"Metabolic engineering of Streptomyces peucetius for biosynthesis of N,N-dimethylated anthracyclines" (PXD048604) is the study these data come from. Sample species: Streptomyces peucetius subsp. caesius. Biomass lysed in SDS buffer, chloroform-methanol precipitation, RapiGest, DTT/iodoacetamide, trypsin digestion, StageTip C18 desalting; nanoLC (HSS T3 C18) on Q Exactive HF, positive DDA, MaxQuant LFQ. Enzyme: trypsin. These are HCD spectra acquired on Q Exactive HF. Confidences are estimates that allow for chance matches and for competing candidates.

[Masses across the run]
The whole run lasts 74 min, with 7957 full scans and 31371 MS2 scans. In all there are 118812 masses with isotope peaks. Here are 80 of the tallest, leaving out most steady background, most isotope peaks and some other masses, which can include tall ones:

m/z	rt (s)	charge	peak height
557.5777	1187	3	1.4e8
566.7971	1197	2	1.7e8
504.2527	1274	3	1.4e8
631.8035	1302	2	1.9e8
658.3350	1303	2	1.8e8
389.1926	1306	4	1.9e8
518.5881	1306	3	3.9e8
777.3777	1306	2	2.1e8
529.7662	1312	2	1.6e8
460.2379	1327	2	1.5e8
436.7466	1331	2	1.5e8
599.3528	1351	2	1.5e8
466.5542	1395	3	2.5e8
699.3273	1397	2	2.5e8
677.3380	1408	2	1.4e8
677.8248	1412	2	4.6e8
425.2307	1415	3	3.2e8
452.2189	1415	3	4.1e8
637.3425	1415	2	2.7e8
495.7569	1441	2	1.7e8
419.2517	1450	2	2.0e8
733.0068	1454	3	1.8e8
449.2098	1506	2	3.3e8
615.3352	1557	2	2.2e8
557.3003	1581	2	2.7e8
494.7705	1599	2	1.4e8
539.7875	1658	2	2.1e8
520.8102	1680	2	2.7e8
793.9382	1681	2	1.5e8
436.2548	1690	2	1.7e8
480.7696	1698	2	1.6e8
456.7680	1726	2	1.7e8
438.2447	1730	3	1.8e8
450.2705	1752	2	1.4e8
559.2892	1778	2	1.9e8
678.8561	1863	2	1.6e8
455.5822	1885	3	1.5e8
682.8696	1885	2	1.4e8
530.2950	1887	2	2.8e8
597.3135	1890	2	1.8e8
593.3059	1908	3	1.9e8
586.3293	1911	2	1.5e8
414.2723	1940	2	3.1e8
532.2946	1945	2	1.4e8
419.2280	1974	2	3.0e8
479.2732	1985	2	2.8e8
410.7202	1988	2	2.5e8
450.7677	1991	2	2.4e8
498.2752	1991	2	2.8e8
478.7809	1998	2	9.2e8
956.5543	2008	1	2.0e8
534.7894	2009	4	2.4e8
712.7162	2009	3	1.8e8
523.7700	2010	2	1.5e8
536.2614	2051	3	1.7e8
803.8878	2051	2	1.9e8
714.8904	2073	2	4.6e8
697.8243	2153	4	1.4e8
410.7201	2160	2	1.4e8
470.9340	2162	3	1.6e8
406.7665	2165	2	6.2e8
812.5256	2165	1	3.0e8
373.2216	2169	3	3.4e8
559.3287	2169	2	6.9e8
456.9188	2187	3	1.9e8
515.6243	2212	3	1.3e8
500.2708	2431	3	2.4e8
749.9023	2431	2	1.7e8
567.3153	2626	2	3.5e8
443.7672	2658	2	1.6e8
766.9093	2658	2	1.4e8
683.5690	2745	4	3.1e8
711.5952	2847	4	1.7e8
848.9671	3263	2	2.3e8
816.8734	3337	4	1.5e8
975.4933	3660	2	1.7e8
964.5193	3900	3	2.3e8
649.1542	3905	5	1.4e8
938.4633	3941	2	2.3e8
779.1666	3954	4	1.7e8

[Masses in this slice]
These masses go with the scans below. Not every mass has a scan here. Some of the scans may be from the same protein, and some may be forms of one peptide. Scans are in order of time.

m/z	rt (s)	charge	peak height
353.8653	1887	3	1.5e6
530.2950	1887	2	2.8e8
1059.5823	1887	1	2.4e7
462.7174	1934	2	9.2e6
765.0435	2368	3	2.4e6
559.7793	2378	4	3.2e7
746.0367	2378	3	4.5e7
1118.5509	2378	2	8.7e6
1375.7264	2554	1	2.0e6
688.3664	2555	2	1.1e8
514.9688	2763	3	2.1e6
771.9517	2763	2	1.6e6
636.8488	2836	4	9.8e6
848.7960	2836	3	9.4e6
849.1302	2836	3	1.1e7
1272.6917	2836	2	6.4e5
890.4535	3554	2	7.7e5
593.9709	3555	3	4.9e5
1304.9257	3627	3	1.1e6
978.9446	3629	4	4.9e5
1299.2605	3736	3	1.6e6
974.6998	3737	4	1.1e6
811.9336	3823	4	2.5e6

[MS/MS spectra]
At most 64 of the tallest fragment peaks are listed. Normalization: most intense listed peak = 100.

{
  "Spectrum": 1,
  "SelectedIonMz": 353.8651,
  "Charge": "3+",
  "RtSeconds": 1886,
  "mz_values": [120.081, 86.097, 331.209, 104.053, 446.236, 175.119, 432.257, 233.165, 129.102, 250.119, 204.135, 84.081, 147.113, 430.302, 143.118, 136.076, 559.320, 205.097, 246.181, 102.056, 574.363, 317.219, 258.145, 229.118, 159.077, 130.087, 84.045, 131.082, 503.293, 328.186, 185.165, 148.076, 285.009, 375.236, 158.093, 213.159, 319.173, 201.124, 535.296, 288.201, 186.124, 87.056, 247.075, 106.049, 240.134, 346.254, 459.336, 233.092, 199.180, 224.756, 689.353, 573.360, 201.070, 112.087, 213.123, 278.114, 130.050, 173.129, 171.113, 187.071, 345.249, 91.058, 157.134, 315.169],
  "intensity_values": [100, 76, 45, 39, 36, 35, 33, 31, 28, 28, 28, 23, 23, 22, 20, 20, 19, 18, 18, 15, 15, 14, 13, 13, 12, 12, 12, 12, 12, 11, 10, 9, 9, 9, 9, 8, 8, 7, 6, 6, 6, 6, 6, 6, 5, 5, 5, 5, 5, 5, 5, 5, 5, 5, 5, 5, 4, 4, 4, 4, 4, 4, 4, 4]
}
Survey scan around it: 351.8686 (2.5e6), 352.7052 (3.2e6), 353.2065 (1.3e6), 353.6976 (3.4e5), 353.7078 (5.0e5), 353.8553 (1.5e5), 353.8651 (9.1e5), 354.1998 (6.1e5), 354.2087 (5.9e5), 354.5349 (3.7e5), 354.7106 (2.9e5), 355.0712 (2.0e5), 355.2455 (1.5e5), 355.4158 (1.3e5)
Assignment: SAVIGEAGSLR
Assignment confidence: 99%
Source protein: Isocitrate dehydrogenase [NADP] (OGH68_02870, A0ABY6I0M4)
Ion assignments: {"84.045": "Imm-E-H2O", "86.097": "Imm-L/I", "102.056": "Imm-E", "112.087": "Imm-R-NH3", "131.082": "a2", "158.093": "y1-NH3", "159.077": "b2", "175.119": "y1", "240.134": "b3-H2O", "258.145": "b3", "288.201": "y2", "375.236": "y3", "432.257": "y4", "503.293": "y5", "689.353": "y7"}

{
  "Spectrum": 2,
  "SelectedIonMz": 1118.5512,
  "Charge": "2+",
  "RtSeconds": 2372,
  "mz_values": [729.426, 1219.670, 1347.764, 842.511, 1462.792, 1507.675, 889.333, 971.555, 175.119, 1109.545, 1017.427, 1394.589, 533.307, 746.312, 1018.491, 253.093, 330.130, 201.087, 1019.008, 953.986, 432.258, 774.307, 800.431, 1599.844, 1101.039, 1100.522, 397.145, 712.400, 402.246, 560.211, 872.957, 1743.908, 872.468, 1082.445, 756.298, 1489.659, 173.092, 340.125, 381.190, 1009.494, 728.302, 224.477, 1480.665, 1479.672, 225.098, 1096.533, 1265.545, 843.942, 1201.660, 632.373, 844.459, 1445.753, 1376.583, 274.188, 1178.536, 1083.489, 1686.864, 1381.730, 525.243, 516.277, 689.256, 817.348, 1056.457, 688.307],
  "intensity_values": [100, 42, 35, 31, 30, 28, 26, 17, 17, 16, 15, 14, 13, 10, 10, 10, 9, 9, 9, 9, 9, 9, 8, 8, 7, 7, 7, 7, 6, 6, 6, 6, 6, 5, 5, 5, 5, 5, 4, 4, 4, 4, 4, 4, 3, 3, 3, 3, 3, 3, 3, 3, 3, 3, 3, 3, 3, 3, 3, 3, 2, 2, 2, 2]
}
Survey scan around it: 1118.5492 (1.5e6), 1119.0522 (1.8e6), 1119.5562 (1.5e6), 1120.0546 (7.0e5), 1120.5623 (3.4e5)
Assignment: AEEYGSHDKTFEIPVTGTVR
Assignment confidence: 99%
Source protein: Isocitrate dehydrogenase [NADP] (OGH68_02870, A0ABY6I0M4)
Ion assignments: {"173.092": "a2", "175.119": "y1", "201.087": "b2", "225.098": "int(SH)", "253.093": "int(HD)", "274.188": "y2", "330.130": "b3", "340.125": "int(SHD)", "381.190": "int(HDK)", "397.145": "int(GSHD)", "432.258": "y4", "516.277": "y5-NH3", "533.307": "y5", "632.373": "y6", "712.400": "y7-NH3", "729.426": "y7", "746.312": "a7", "756.298": "b7-H2O", "774.307": "b7", "800.431": "y14++", "842.511": "y8", "843.942": "y15++", "889.333": "b8", "953.986": "y17++", "971.555": "y9", "1017.427": "b9", "1109.545": "precursor-H2O++", "1201.660": "y11-H2O", "1219.670": "y11", "1265.545": "b11", "1347.764": "y12", "1376.583": "b12-H2O", "1394.589": "b12", "1445.753": "y13-NH3", "1462.792": "y13", "1479.672": "a13", "1480.665": "a13 M+1", "1489.659": "b13-H2O", "1507.675": "b13", "1599.844": "y14", "1743.908": "y16"}

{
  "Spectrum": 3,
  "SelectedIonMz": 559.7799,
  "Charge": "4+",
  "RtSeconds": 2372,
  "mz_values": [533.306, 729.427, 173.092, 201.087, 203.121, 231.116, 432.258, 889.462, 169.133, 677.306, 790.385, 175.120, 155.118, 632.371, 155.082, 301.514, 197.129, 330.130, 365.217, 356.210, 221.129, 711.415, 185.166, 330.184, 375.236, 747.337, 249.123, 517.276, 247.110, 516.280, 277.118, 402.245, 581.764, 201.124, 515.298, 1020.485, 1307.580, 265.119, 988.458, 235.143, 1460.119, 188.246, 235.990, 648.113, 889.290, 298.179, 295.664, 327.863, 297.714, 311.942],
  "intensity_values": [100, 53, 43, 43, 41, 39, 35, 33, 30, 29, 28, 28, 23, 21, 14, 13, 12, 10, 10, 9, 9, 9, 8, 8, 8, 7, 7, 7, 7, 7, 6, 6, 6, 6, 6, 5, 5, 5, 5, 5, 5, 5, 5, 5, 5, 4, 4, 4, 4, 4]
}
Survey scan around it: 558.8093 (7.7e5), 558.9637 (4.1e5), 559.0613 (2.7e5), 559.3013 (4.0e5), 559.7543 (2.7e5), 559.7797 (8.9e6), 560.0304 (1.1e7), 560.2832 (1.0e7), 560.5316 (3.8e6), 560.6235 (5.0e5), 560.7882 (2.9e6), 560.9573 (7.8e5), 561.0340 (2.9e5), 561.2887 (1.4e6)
Same neutral mass as scan 2, at another charge and at about the same time. Shared peaks include scan 2's b2, b3, y1, y4, y5, y6 and y7.
Assignment: AEEYGSHDKTFEIPVTGTVR
Assignment confidence: 90%
Source protein: Isocitrate dehydrogenase [NADP] (OGH68_02870, A0ABY6I0M4)
Ion assignments: {"169.133": "int(PV-CO)", "173.092": "a2", "175.120": "y1", "197.129": "int(PV)", "201.087": "b2", "201.124": "int(VT)", "221.129": "int(TF-CO)", "249.123": "int(TF)", "277.118": "int(FE)", "298.179": "int(PVT)", "330.130": "b3", "356.210": "y7-H2O++", "365.217": "y7++", "375.236": "y3", "432.258": "y4", "515.298": "y5-H2O", "516.280": "y5-NH3", "533.306": "y5", "632.371": "y6", "711.415": "y7-H2O", "729.427": "y7"}
Another precursor seems to contribute: VMVIC(+57.02)DNLR (2+), giving b2 231.116, b3 330.184, y3 402.245, y4 517.276, y5 677.306, y6 790.385, y7 889.462

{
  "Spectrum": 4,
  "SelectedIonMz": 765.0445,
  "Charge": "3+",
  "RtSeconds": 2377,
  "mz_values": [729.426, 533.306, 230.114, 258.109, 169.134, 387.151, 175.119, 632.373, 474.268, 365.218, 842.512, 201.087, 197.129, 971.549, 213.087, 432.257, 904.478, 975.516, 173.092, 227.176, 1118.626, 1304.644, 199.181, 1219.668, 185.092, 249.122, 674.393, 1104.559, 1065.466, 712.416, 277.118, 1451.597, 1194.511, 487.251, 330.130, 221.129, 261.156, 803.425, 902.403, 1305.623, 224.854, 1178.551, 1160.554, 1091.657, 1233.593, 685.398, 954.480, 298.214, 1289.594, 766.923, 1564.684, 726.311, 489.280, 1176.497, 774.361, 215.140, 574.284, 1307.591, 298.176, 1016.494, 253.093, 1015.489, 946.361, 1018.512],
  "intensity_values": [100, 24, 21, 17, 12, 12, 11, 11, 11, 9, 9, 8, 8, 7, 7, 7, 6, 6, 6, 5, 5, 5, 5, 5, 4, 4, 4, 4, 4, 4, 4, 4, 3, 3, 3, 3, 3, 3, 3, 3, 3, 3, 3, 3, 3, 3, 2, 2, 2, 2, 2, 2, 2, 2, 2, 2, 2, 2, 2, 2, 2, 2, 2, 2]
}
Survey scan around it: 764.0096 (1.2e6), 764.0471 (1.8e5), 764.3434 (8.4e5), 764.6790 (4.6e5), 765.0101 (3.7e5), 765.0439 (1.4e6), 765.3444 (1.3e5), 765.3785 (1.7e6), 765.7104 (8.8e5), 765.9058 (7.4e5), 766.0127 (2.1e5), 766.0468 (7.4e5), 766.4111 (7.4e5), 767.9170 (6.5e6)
Against scan 3, the neutral mass is about 57.02 Da heavier. Shared peaks include that scan's y1, y4, y5, y6, y7 and y7++. Moved by the same mass: scan 3's b2 to 258.109, b3 to 387.151.
Assignment: (+57.02)-AEEYGSHDKTFEIPVTGTVR
Assignment confidence: 65%
Alternative assignments: AE(+57.02)EYGSHDKTFEIPVTGTVR, probability 5%; something unlisted, probability 30%
The fragments leave the site open.
Source protein: Isocitrate dehydrogenase [NADP] (OGH68_02870, A0ABY6I0M4), if the peptide is right
Ion assignments (top candidate): {"169.134": "int(PV-CO)", "175.119": "y1", "197.129": "int(PV)", "221.129": "int(TF-CO)", "230.114": "a2", "249.122": "int(TF)", "253.093": "int(HD)", "258.109": "b2", "277.118": "int(FE)", "298.176": "int(PVT)", "365.218": "y7++", "387.151": "b3", "432.257": "y4", "533.306": "y5", "632.373": "y6", "674.393": "y12++", "726.311": "b12++", "729.426": "y7", "842.512": "y8", "946.361": "b8", "971.549": "y9", "1018.512": "y18++", "1118.626": "y10", "1219.668": "y11", "1451.597": "b12", "1564.684": "b13"}

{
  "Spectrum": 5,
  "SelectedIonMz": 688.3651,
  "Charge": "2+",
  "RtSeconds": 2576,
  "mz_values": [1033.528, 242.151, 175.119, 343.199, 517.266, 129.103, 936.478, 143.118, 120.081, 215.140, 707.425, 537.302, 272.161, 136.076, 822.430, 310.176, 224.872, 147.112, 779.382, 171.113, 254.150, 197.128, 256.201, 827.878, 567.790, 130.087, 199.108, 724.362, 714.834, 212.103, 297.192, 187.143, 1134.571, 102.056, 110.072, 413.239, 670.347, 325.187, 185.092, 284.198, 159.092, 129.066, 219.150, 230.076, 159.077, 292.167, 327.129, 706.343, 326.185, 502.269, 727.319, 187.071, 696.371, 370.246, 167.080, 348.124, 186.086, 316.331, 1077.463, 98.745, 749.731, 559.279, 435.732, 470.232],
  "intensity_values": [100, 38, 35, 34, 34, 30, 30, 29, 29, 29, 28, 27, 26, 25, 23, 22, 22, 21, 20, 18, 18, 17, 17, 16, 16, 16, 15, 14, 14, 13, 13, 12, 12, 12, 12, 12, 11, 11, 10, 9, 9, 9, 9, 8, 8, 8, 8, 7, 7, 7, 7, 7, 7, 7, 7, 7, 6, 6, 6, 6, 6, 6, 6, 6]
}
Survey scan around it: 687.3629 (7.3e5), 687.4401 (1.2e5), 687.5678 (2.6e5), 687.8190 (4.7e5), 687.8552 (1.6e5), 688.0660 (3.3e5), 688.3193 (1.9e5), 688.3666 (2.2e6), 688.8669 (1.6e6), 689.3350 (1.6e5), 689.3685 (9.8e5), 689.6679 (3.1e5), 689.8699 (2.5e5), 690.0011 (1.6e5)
Assignment: AGLTPNDGLGGIYK
Assignment confidence: 99%
Source protein: Isocitrate dehydrogenase [NADP] (OGH68_02870, A0ABY6I0M4)
Ion assignments: {"129.066": "b2", "129.103": "y1-H2O", "130.087": "y1-NH3", "136.076": "Imm-Y", "143.118": "int(GL-CO)", "147.112": "y1", "171.113": "int(GL)", "187.143": "int(LT-CO)", "197.128": "int(LT-H2O)", "199.108": "int(TP)", "212.103": "int(PN)", "215.140": "int(LT)", "230.076": "int(ND)", "242.151": "b3", "254.150": "int(GLT-H2O)", "272.161": "int(GLT)", "292.167": "y2-H2O", "310.176": "y2", "325.187": "b4-H2O", "327.129": "int(PND)", "343.199": "b4", "517.266": "y10++", "537.302": "y5", "559.279": "y11-NH3++", "567.790": "y11++", "822.430": "y8", "936.478": "y9", "1033.528": "y10", "1134.571": "y11"}

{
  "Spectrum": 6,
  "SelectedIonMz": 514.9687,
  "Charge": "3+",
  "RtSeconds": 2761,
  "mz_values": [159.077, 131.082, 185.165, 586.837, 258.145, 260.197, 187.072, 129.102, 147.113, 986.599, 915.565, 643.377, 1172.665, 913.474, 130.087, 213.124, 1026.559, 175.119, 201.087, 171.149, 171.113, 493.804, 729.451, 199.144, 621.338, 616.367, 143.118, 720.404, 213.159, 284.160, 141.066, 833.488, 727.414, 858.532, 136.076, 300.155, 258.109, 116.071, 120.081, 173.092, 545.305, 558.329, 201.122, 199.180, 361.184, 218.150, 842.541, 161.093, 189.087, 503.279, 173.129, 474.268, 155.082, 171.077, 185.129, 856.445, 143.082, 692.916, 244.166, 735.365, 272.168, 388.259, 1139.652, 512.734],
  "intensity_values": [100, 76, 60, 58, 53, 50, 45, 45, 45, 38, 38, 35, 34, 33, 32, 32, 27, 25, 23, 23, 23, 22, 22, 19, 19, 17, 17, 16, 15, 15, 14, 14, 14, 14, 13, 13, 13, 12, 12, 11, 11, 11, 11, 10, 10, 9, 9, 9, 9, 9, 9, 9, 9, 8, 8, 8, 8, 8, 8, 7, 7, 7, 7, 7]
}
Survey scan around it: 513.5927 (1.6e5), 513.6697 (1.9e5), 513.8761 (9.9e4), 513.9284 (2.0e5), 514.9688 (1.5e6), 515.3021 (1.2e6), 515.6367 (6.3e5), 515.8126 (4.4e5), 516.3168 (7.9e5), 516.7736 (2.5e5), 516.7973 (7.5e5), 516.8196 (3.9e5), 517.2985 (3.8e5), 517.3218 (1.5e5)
Against scan 1, the neutral mass is about 483.31 Da heavier. Shared peaks include scan 1's b2 and b3. Shifted by that mass: that scan's y4 to 915.565 (y8 here), y5 to 986.599 (y9 here), y7 to 1172.665 (y11 here).
Assignment: SAVIGEAGSLRIELK
Assignment confidence: 99%
Source protein: Isocitrate dehydrogenase [NADP] (OGH68_02870, A0ABY6I0M4)
Ion assignments: {"129.102": "y1-H2O", "130.087": "y1-NH3", "131.082": "a2", "141.066": "b2-H2O", "143.118": "int(AV-CO)", "147.113": "y1", "159.077": "b2", "171.113": "int(AV)", "173.092": "int(EA-CO)", "173.129": "int(SL-CO)", "185.165": "int(VI-CO)", "187.072": "int(GE)", "201.087": "int(EA)", "201.122": "int(SL)", "213.159": "int(VI)", "258.109": "int(GEA)", "258.145": "b3", "260.197": "y2", "300.155": "int(IGE)", "493.804": "y9++", "558.329": "y10++", "586.837": "y11++", "643.377": "y12++", "692.916": "y13++", "915.565": "y8", "986.599": "y9", "1172.665": "y11"}

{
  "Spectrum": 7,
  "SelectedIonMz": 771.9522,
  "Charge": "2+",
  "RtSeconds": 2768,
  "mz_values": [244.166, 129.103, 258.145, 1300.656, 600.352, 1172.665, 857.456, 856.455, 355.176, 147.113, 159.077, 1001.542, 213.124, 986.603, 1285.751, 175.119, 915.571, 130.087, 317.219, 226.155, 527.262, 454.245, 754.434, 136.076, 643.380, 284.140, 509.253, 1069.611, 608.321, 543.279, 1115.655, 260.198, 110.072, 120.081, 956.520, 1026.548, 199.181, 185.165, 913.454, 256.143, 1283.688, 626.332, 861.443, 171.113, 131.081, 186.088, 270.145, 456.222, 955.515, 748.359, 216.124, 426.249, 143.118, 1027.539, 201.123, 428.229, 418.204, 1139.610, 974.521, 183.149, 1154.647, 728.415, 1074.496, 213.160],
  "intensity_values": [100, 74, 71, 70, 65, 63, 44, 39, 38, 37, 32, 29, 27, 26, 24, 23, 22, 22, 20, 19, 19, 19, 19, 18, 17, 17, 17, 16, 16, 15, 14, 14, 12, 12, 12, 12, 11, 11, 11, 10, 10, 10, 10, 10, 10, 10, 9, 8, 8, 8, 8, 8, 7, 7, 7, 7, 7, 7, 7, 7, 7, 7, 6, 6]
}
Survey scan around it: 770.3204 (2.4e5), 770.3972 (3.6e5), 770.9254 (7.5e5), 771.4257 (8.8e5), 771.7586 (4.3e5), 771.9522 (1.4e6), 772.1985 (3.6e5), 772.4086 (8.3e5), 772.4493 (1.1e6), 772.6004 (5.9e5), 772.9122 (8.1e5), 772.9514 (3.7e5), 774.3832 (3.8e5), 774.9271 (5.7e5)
Same neutral mass as scan 6, in a different charge state and at about the same time. The peaks in common include scan 6's b2, b3, y1, y2, y8, y9, y11 and y12++.
Assignment: SAVIGEAGSLRIELK
Assignment confidence: 99%
Source protein: Isocitrate dehydrogenase [NADP] (OGH68_02870, A0ABY6I0M4)
Ion assignments: {"129.103": "y1-H2O", "130.087": "y1-NH3", "131.081": "a2", "147.113": "y1", "159.077": "b2", "258.145": "b3", "260.198": "y2", "643.380": "y12++", "915.571": "y8", "986.603": "y9", "1115.655": "y10", "1154.647": "b12", "1172.665": "y11", "1283.688": "b13", "1285.751": "y12"}

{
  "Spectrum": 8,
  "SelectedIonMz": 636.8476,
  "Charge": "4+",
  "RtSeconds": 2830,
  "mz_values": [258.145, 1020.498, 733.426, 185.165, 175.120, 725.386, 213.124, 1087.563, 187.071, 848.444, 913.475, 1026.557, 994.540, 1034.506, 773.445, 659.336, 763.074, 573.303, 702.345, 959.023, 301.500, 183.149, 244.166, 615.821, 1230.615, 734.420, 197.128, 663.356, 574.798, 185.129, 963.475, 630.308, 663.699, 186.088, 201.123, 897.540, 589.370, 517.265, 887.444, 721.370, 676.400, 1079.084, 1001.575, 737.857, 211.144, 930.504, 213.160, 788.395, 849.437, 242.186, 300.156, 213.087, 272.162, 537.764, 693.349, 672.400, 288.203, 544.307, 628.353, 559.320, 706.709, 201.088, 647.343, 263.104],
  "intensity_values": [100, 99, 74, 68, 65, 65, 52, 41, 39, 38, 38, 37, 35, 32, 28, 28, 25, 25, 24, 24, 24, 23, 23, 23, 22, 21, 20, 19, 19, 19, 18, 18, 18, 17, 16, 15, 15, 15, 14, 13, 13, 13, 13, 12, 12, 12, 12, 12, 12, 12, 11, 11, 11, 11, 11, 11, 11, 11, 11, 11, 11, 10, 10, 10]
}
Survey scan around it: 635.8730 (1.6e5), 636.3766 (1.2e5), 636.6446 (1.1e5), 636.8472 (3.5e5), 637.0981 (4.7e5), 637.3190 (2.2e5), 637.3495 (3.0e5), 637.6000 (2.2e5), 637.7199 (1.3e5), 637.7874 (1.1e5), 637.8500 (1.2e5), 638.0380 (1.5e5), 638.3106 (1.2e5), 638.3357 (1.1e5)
Relative to scan 6, this peptide measures about 1001.48 Da heavier. Recurring here: that scan's b3. Moved by the same mass, divided by the ion's charge: that scan's y9++ to 994.540 (y19++ here), y11++ to 1087.563 (y21++ here).
Assignment: SAVIGEAGSLRIELKGDDGSTTVLR
Assignment confidence: 99%
Source protein: Isocitrate dehydrogenase [NADP] (OGH68_02870, A0ABY6I0M4)
Ion assignments: {"175.120": "y1", "185.165": "int(VI-CO)", "187.071": "int(GE)", "201.088": "int(EA)", "201.123": "int(SL)", "213.160": "int(VI)", "242.186": "int(LK)", "258.145": "b3", "288.203": "y2", "300.156": "int(IGE)", "574.798": "y11++", "589.370": "y5", "663.356": "y19+++", "676.400": "y6", "725.386": "y21+++", "733.426": "y7", "763.074": "y22+++", "848.444": "y8", "930.504": "y17++", "959.023": "y18++", "963.475": "y9", "994.540": "y19++", "1020.498": "y10", "1087.563": "y21++"}

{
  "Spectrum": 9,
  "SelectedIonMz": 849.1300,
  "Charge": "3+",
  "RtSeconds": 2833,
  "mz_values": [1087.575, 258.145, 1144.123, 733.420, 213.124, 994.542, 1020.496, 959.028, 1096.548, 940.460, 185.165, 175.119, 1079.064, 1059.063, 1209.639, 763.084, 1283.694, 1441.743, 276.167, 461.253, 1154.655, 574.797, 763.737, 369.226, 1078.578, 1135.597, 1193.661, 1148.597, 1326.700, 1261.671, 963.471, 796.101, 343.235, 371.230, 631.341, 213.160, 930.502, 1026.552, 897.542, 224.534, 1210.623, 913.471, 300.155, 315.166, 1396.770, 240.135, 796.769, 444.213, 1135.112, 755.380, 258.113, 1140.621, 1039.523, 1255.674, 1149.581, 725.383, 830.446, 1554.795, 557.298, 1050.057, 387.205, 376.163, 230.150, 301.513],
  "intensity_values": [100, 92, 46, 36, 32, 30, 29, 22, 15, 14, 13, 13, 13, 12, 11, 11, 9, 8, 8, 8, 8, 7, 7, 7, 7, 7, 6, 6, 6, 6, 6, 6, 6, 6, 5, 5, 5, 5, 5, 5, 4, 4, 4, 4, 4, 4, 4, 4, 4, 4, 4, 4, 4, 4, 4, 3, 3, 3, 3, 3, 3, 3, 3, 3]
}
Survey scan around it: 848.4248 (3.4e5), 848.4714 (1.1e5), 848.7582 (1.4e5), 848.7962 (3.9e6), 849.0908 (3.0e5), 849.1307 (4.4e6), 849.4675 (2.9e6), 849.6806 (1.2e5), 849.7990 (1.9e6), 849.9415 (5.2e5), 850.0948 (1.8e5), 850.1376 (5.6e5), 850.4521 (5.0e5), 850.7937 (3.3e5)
Assignment: SAVIGEAGSLRIELKGDDGSTTVLR as its M+1 isotope
Assignment confidence: 99%
Source protein: Isocitrate dehydrogenase [NADP] (OGH68_02870, A0ABY6I0M4)
Ion assignments: {"175.119": "y1", "185.165": "int(VI-CO)", "213.160": "int(VI)", "230.150": "a3", "240.135": "b3-H2O", "258.145": "b3", "300.155": "int(IGE)", "343.235": "a4", "371.230": "b4", "557.298": "b6", "574.797": "y11++", "631.341": "y12++", "733.420": "y7", "763.084": "y22+++", "796.101": "y23+++", "830.446": "y15++", "930.502": "y17++", "959.028": "y18++", "963.471": "y9", "994.542": "y19++", "1020.496": "y10", "1050.057": "y20-H2O++", "1059.063": "y20++", "1078.578": "y21-H2O++", "1079.064": "y21-NH3++", "1087.575": "y21++", "1135.112": "y22-H2O++", "1135.597": "y22-NH3++", "1144.123": "y22++", "1148.597": "y11", "1154.655": "b12", "1193.661": "y23++", "1261.671": "y12", "1283.694": "b13", "1396.770": "b14"}

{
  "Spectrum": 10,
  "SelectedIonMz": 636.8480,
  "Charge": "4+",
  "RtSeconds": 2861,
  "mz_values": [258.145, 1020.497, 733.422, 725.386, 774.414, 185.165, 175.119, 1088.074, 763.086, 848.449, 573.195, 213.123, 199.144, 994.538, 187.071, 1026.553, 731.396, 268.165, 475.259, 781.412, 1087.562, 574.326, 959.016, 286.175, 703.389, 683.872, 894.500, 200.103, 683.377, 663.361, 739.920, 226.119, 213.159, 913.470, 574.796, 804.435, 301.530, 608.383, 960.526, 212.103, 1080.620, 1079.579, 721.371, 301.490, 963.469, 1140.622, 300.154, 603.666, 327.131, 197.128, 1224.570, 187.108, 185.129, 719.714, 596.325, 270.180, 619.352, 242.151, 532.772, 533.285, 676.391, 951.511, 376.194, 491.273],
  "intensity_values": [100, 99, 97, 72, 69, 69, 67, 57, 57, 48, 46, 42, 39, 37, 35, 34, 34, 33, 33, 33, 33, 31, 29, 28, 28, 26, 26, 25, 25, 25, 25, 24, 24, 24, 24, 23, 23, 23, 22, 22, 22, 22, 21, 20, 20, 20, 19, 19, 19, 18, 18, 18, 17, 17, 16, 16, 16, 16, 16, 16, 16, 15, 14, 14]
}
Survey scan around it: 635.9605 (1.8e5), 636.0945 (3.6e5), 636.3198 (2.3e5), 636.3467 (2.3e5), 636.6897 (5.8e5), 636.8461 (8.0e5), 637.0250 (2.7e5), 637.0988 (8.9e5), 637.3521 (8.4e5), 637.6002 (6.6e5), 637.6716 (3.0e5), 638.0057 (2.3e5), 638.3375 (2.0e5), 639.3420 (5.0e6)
Same precursor as scan 8. Shared peaks include that scan's y10, y11++, y18++, y19++, y19+++, y21++, y21+++ and y22+++.
Assignment: SAVIGEAGSLRIELKGDDGSTTVLR
Assignment confidence: 90%
Source protein: Isocitrate dehydrogenase [NADP] (OGH68_02870, A0ABY6I0M4)
Ion assignments: {"175.119": "y1", "258.145": "b3", "270.180": "int(VIG)", "300.154": "int(IGE)", "574.796": "y11++", "663.361": "y19+++", "676.391": "y6", "725.386": "y21+++", "733.422": "y7", "763.086": "y22+++", "848.449": "y8", "959.016": "y18++", "963.469": "y9", "994.538": "y19++", "1020.497": "y10", "1087.562": "y21++"}

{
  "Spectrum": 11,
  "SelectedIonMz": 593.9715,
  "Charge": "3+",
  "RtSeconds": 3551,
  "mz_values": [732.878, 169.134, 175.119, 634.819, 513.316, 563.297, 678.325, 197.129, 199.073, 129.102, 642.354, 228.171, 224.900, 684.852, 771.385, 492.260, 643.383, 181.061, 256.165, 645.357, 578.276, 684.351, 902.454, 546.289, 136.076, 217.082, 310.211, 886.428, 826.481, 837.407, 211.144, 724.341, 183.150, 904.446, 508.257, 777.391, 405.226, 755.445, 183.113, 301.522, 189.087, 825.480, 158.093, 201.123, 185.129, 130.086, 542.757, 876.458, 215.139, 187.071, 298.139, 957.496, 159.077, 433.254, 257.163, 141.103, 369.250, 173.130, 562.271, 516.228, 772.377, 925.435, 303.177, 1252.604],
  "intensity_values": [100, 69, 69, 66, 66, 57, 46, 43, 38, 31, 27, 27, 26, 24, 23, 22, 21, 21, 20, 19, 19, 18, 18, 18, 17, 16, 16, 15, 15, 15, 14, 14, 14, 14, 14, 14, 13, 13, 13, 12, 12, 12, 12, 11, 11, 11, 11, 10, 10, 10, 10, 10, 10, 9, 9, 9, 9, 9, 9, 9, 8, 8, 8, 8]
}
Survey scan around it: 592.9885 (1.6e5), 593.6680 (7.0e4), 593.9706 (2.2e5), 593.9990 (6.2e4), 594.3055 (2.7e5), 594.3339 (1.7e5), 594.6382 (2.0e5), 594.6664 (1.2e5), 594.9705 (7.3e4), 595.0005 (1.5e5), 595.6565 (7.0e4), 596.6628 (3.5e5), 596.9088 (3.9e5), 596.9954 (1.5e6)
Assignment: ESVPVLAGEVVDASVMR plus a sodium ion in place of a proton (+21.982 Da), site not determined
Assignment confidence: 90%
Source protein: Isocitrate dehydrogenase [NADP] (OGH68_02870, A0ABY6I0M4)
Ion assignments: {"158.093": "y1-NH3", "159.077": "int(AS)", "169.134": "int(VP-CO)", "175.119": "y1", "185.129": "int(LA)", "187.071": "int(DA)", "189.087": "a2", "197.129": "int(VP)", "199.073": "b2-H2O", "217.082": "b2", "298.139": "b3-H2O", "310.211": "int(PVL)", "405.226": "y3", "492.260": "y4", "542.757": "y10++", "563.297": "y5", "578.276": "y11++", "634.819": "y12++", "678.325": "y6", "684.351": "y13++", "684.852": "y13++ M+1", "732.878": "y14++", "777.391": "y7", "876.458": "y8", "886.428": "b9-H2O", "904.446": "b9"}

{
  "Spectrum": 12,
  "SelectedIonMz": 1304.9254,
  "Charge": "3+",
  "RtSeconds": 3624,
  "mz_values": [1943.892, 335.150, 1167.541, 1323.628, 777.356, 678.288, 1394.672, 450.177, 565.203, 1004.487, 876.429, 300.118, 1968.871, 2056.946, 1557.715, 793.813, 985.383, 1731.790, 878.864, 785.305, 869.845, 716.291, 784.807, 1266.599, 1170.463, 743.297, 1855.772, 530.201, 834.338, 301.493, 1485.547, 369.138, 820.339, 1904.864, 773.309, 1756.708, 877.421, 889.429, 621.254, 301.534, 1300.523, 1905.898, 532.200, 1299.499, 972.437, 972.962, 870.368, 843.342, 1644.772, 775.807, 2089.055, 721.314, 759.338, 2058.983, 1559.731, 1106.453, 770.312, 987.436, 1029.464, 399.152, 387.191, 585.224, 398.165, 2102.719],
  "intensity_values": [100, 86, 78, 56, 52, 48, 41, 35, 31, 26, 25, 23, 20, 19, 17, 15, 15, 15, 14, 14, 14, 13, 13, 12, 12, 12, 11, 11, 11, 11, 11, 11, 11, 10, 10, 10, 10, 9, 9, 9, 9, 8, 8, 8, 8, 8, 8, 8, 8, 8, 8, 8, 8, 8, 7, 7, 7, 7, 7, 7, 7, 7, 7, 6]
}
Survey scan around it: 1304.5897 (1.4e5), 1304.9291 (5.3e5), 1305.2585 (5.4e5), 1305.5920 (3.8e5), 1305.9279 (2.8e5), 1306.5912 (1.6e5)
Assignment: TSGHM(+15.99)WGPDGQEADTVAVLPDSSYAGVYQVVIDDC(+57.02)R as its M+1 isotope
Assignment confidence: 98%
Source protein: Isocitrate dehydrogenase [NADP] (OGH68_02870, A0ABY6I0M4)
Ion assignments: {"300.118": "int(PDS)", "335.150": "y2", "398.165": "int(PDGQ)", "450.177": "y3", "530.201": "b5", "565.203": "y4", "621.254": "int(PDSSYA)", "678.288": "y5", "716.291": "b6", "743.297": "b14++", "759.338": "y6-H2O", "773.309": "b7", "777.356": "y6", "784.807": "b15-H2O++", "785.305": "b15-NH3++", "793.813": "b15++", "834.338": "b16-H2O++", "843.342": "b16++", "869.845": "b17-H2O++", "870.368": "b8", "876.429": "y7", "878.864": "b17++", "972.437": "y17++", "985.383": "b9", "1004.487": "y8", "1167.541": "y9", "1170.463": "b11", "1266.599": "y10", "1299.499": "b12", "1323.628": "y11", "1394.672": "y12", "1485.547": "b14", "1557.715": "y13", "1644.772": "y14", "1731.790": "y15", "1756.708": "b17", "1855.772": "b18", "1904.864": "b19-CH4SO", "1943.892": "y17", "1968.871": "b19", "2056.946": "y18"}

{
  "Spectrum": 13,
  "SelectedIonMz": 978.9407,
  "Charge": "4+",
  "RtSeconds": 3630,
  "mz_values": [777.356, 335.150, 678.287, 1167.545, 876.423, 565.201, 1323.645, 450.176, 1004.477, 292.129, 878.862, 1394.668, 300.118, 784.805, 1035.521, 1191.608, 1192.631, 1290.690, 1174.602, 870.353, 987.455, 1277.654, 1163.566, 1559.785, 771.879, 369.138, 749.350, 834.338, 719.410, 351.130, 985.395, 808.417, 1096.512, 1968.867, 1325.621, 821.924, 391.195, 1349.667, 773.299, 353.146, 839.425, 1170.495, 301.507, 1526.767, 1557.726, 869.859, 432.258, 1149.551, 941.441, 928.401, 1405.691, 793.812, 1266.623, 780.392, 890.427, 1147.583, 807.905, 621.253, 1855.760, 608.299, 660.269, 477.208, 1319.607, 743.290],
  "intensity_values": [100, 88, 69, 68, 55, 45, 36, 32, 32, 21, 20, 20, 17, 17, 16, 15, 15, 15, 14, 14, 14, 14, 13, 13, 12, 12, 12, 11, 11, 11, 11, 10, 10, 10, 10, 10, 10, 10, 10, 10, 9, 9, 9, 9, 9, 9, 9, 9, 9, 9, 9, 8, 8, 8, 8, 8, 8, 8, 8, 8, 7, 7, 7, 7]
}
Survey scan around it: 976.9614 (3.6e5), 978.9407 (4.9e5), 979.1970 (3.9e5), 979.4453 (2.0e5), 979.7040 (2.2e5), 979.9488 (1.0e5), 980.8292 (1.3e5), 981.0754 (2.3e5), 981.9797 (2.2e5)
Assignment: TSGHM(+15.99)WGPDGQEADTVAVLPDSSYAGVYQVVIDDC(+57.02)R as its M+1 isotope
Assignment confidence: 90%
Source protein: Isocitrate dehydrogenase [NADP] (OGH68_02870, A0ABY6I0M4)
Ion assignments: {"292.129": "int(YQ)", "300.118": "int(PDS)", "335.150": "y2", "391.195": "int(VYQ)", "450.176": "y3", "565.201": "y4", "621.253": "int(PDSSYA)", "660.269": "y5-H2O", "678.287": "y5", "743.290": "b14++", "773.299": "b7", "777.356": "y6", "784.805": "b15-H2O++", "793.812": "b15++", "834.338": "b16-H2O++", "869.859": "b17-H2O++", "870.353": "b8", "876.423": "y7", "878.862": "b17++", "928.401": "b18++", "985.395": "b9", "987.455": "y8-NH3", "1004.477": "y8", "1149.551": "y9-H2O", "1163.566": "y21++", "1167.545": "y9", "1266.623": "y10", "1323.645": "y11", "1394.668": "y12", "1557.726": "y13", "1855.760": "b18", "1968.867": "b19"}

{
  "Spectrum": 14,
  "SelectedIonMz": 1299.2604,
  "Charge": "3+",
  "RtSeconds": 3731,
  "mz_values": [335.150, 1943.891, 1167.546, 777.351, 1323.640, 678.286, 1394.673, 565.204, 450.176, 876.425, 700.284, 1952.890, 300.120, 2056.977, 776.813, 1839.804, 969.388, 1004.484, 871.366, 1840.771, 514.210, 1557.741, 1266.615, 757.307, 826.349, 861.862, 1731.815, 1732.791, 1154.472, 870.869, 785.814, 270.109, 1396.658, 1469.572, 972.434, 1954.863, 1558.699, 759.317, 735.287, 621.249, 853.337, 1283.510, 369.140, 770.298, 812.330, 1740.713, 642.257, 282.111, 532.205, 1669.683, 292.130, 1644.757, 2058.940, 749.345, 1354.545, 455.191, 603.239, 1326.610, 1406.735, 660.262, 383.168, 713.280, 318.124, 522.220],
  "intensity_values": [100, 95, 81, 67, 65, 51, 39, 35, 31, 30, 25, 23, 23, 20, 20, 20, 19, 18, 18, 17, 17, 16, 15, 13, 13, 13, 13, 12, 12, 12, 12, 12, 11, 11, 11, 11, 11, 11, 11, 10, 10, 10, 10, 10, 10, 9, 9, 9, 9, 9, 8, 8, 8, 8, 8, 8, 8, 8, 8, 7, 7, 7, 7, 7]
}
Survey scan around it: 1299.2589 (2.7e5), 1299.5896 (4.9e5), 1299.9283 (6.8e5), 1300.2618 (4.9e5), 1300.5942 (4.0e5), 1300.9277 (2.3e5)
Assignment: TSGHMWGPDGQEADTVAVLPDSSYAGVYQVVIDDC(+57.02)R
Assignment confidence: 99%
Source protein: Isocitrate dehydrogenase [NADP] (OGH68_02870, A0ABY6I0M4)
Ion assignments: {"270.109": "int(GPD)", "282.111": "int(PDS-H2O)", "292.130": "int(YQ)", "300.120": "int(PDS)", "318.124": "y2-NH3", "335.150": "y2", "383.168": "b4", "450.176": "y3", "514.210": "b5", "565.204": "y4", "621.249": "int(PDSSYA)", "642.257": "b12++", "678.286": "y5", "700.284": "b6", "735.287": "b14++", "757.307": "b7", "776.813": "b15-H2O++", "777.351": "y6", "785.814": "b15++", "826.349": "b16-H2O++", "861.862": "b17-H2O++", "870.869": "b17++", "871.366": "b17++ M+1", "876.425": "y7", "969.388": "b9", "972.434": "y17++", "1004.484": "y8", "1154.472": "b11", "1167.546": "y9", "1266.615": "y10", "1283.510": "b12", "1323.640": "y11", "1354.545": "b13", "1394.673": "y12", "1469.572": "b14", "1557.741": "y13", "1644.757": "y14", "1669.683": "b16", "1731.815": "y15", "1740.713": "b17", "1839.804": "b18", "1943.891": "y17", "1952.890": "b19", "2056.977": "y18"}

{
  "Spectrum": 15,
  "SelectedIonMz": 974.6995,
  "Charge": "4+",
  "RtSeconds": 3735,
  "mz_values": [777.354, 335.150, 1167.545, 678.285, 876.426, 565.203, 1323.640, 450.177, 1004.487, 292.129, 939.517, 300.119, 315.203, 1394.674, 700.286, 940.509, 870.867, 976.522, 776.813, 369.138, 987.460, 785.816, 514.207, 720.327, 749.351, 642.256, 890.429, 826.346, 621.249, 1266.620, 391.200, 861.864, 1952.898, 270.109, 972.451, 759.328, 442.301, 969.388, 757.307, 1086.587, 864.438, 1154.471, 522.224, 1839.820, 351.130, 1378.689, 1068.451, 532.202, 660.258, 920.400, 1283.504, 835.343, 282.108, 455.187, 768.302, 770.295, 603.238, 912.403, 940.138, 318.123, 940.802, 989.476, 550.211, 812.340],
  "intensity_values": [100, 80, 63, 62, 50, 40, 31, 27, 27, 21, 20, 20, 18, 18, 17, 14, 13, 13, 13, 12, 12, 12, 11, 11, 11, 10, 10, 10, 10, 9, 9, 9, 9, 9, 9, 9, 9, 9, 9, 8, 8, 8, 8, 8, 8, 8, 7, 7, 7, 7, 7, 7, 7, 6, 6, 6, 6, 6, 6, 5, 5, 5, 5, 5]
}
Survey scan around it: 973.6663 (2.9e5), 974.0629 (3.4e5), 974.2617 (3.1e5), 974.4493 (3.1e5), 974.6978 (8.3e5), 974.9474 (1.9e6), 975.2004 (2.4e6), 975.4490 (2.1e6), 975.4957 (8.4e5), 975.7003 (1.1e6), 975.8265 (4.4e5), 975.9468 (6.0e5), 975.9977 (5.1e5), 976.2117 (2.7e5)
The same neutral mass as scan 14, in a different charge state and at about the same time. Shared peaks include that scan's y6, y7, y8, y9, y10, y11, y12 and y17++.
Assignment: TSGHMWGPDGQEADTVAVLPDSSYAGVYQVVIDDC(+57.02)R
Assignment confidence: 99%
Source protein: Isocitrate dehydrogenase [NADP] (OGH68_02870, A0ABY6I0M4)
Ion assignments: {"270.109": "int(GPD)", "282.108": "int(PDS-H2O)", "292.129": "int(YQ)", "300.119": "int(PDS)", "318.123": "y2-NH3", "335.150": "y2", "391.200": "int(VYQ)", "450.177": "y3", "455.187": "int(HMW)", "514.207": "b5", "550.211": "int(PDSSY)", "565.203": "y4", "621.249": "int(PDSSYA)", "642.256": "b12++", "678.285": "y5", "700.286": "b6", "757.307": "b7", "776.813": "b15-H2O++", "777.354": "y6", "785.816": "b15++", "826.346": "b16-H2O++", "835.343": "b16++", "861.864": "b17-H2O++", "870.867": "b17++", "876.426": "y7", "920.400": "b18++", "969.388": "b9", "972.451": "y17++", "987.460": "y8-NH3", "1004.487": "y8", "1154.471": "b11", "1167.545": "y9", "1266.620": "y10", "1283.504": "b12", "1323.640": "y11", "1394.674": "y12", "1952.898": "b19"}

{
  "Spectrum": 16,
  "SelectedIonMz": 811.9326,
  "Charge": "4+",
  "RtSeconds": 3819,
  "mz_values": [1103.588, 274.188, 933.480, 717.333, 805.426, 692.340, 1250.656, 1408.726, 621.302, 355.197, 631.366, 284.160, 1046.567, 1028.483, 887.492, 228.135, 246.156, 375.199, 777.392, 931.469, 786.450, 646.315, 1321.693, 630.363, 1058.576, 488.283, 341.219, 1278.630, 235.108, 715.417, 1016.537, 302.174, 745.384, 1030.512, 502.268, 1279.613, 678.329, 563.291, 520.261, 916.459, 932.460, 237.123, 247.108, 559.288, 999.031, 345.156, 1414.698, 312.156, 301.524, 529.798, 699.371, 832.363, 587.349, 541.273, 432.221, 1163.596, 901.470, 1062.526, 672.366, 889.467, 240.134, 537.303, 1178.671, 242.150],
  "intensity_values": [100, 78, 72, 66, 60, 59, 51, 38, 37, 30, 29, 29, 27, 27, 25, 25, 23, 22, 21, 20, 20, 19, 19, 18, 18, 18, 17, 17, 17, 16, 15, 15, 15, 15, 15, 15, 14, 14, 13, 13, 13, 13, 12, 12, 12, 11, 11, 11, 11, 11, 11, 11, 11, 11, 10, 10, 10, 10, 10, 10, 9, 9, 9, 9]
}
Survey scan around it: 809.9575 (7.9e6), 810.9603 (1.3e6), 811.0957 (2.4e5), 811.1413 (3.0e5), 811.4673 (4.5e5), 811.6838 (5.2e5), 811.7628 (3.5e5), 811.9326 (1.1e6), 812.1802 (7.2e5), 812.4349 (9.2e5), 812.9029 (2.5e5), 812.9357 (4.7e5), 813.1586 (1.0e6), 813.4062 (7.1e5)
Assignment: IELKGDDGSTTVLRESVPVLAGEVVDASVMR as its M+2 isotope
Assignment confidence: 55%
Alternative assignments: something unlisted, probability 45%
Source protein: Isocitrate dehydrogenase [NADP] (OGH68_02870, A0ABY6I0M4), if the peptide is right
Ion assignments: {"563.291": "y5", "678.329": "y6", "777.392": "y7", "901.470": "y26+++", "999.031": "b19++", "1046.567": "b20-H2O++", "1062.526": "y10"}

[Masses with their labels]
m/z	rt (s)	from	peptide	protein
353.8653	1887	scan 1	SAVIGEAGSLR	Isocitrate dehydrogenase [NADP] (A0ABY6I0M4)
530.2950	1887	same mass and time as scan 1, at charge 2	SAVIGEAGSLR	Isocitrate dehydrogenase [NADP] (A0ABY6I0M4)
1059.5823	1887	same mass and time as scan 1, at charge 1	SAVIGEAGSLR	Isocitrate dehydrogenase [NADP] (A0ABY6I0M4)
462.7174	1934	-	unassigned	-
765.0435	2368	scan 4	(+57.02)-AEEYGSHDKTFEIPVTGTVR (uncertain)	Isocitrate dehydrogenase [NADP] (A0ABY6I0M4), if the peptide is right
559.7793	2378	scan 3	AEEYGSHDKTFEIPVTGTVR	Isocitrate dehydrogenase [NADP] (A0ABY6I0M4)
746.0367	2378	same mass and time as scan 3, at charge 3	AEEYGSHDKTFEIPVTGTVR	Isocitrate dehydrogenase [NADP] (A0ABY6I0M4)
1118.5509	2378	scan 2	AEEYGSHDKTFEIPVTGTVR	Isocitrate dehydrogenase [NADP] (A0ABY6I0M4)
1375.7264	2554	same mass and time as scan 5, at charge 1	AGLTPNDGLGGIYK	Isocitrate dehydrogenase [NADP] (A0ABY6I0M4)
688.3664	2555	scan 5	AGLTPNDGLGGIYK	Isocitrate dehydrogenase [NADP] (A0ABY6I0M4)
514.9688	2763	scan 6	SAVIGEAGSLRIELK	Isocitrate dehydrogenase [NADP] (A0ABY6I0M4)
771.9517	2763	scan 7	SAVIGEAGSLRIELK	Isocitrate dehydrogenase [NADP] (A0ABY6I0M4)
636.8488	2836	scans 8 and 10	SAVIGEAGSLRIELKGDDGSTTVLR	Isocitrate dehydrogenase [NADP] (A0ABY6I0M4)
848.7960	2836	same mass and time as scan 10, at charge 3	SAVIGEAGSLRIELKGDDGSTTVLR	Isocitrate dehydrogenase [NADP] (A0ABY6I0M4)
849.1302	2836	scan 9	SAVIGEAGSLRIELKGDDGSTTVLR as its M+1 isotope	Isocitrate dehydrogenase [NADP] (A0ABY6I0M4)
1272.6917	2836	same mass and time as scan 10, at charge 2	SAVIGEAGSLRIELKGDDGSTTVLR	Isocitrate dehydrogenase [NADP] (A0ABY6I0M4)
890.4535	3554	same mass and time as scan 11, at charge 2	ESVPVLAGEVVDASVMR, carrying a sodium ion in place of a proton (+21.982 Da) at an undetermined site	Isocitrate dehydrogenase [NADP] (A0ABY6I0M4)
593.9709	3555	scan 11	ESVPVLAGEVVDASVMR with a sodium ion in place of a proton (+21.982 Da) (unlocalised)	Isocitrate dehydrogenase [NADP] (A0ABY6I0M4)
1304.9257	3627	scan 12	TSGHM(+15.99)WGPDGQEADTVAVLPDSSYAGVYQVVIDDC(+57.02)R as its M+1 isotope	Isocitrate dehydrogenase [NADP] (A0ABY6I0M4)
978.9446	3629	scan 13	TSGHM(+15.99)WGPDGQEADTVAVLPDSSYAGVYQVVIDDC(+57.02)R as its M+1 isotope	Isocitrate dehydrogenase [NADP] (A0ABY6I0M4)
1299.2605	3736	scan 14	TSGHMWGPDGQEADTVAVLPDSSYAGVYQVVIDDC(+57.02)R	Isocitrate dehydrogenase [NADP] (A0ABY6I0M4)
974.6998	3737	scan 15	TSGHMWGPDGQEADTVAVLPDSSYAGVYQVVIDDC(+57.02)R	Isocitrate dehydrogenase [NADP] (A0ABY6I0M4)
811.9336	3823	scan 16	IELKGDDGSTTVLRESVPVLAGEVVDASVMR as its M+2 isotope (uncertain)	Isocitrate dehydrogenase [NADP] (A0ABY6I0M4), if the peptide is right

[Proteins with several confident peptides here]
- Scans 1, 2, 3, 5, 6, 7, 8, 9, 10, 11, 12, 13, 14 and 15: 7 peptides of Isocitrate dehydrogenase [NADP] (OGH68_02870, A0ABY6I0M4). These scans cover residues 187-228, 289-302, 357-392 and 415-434 of its 739 residues. Scans 4 and 16 may belong here too.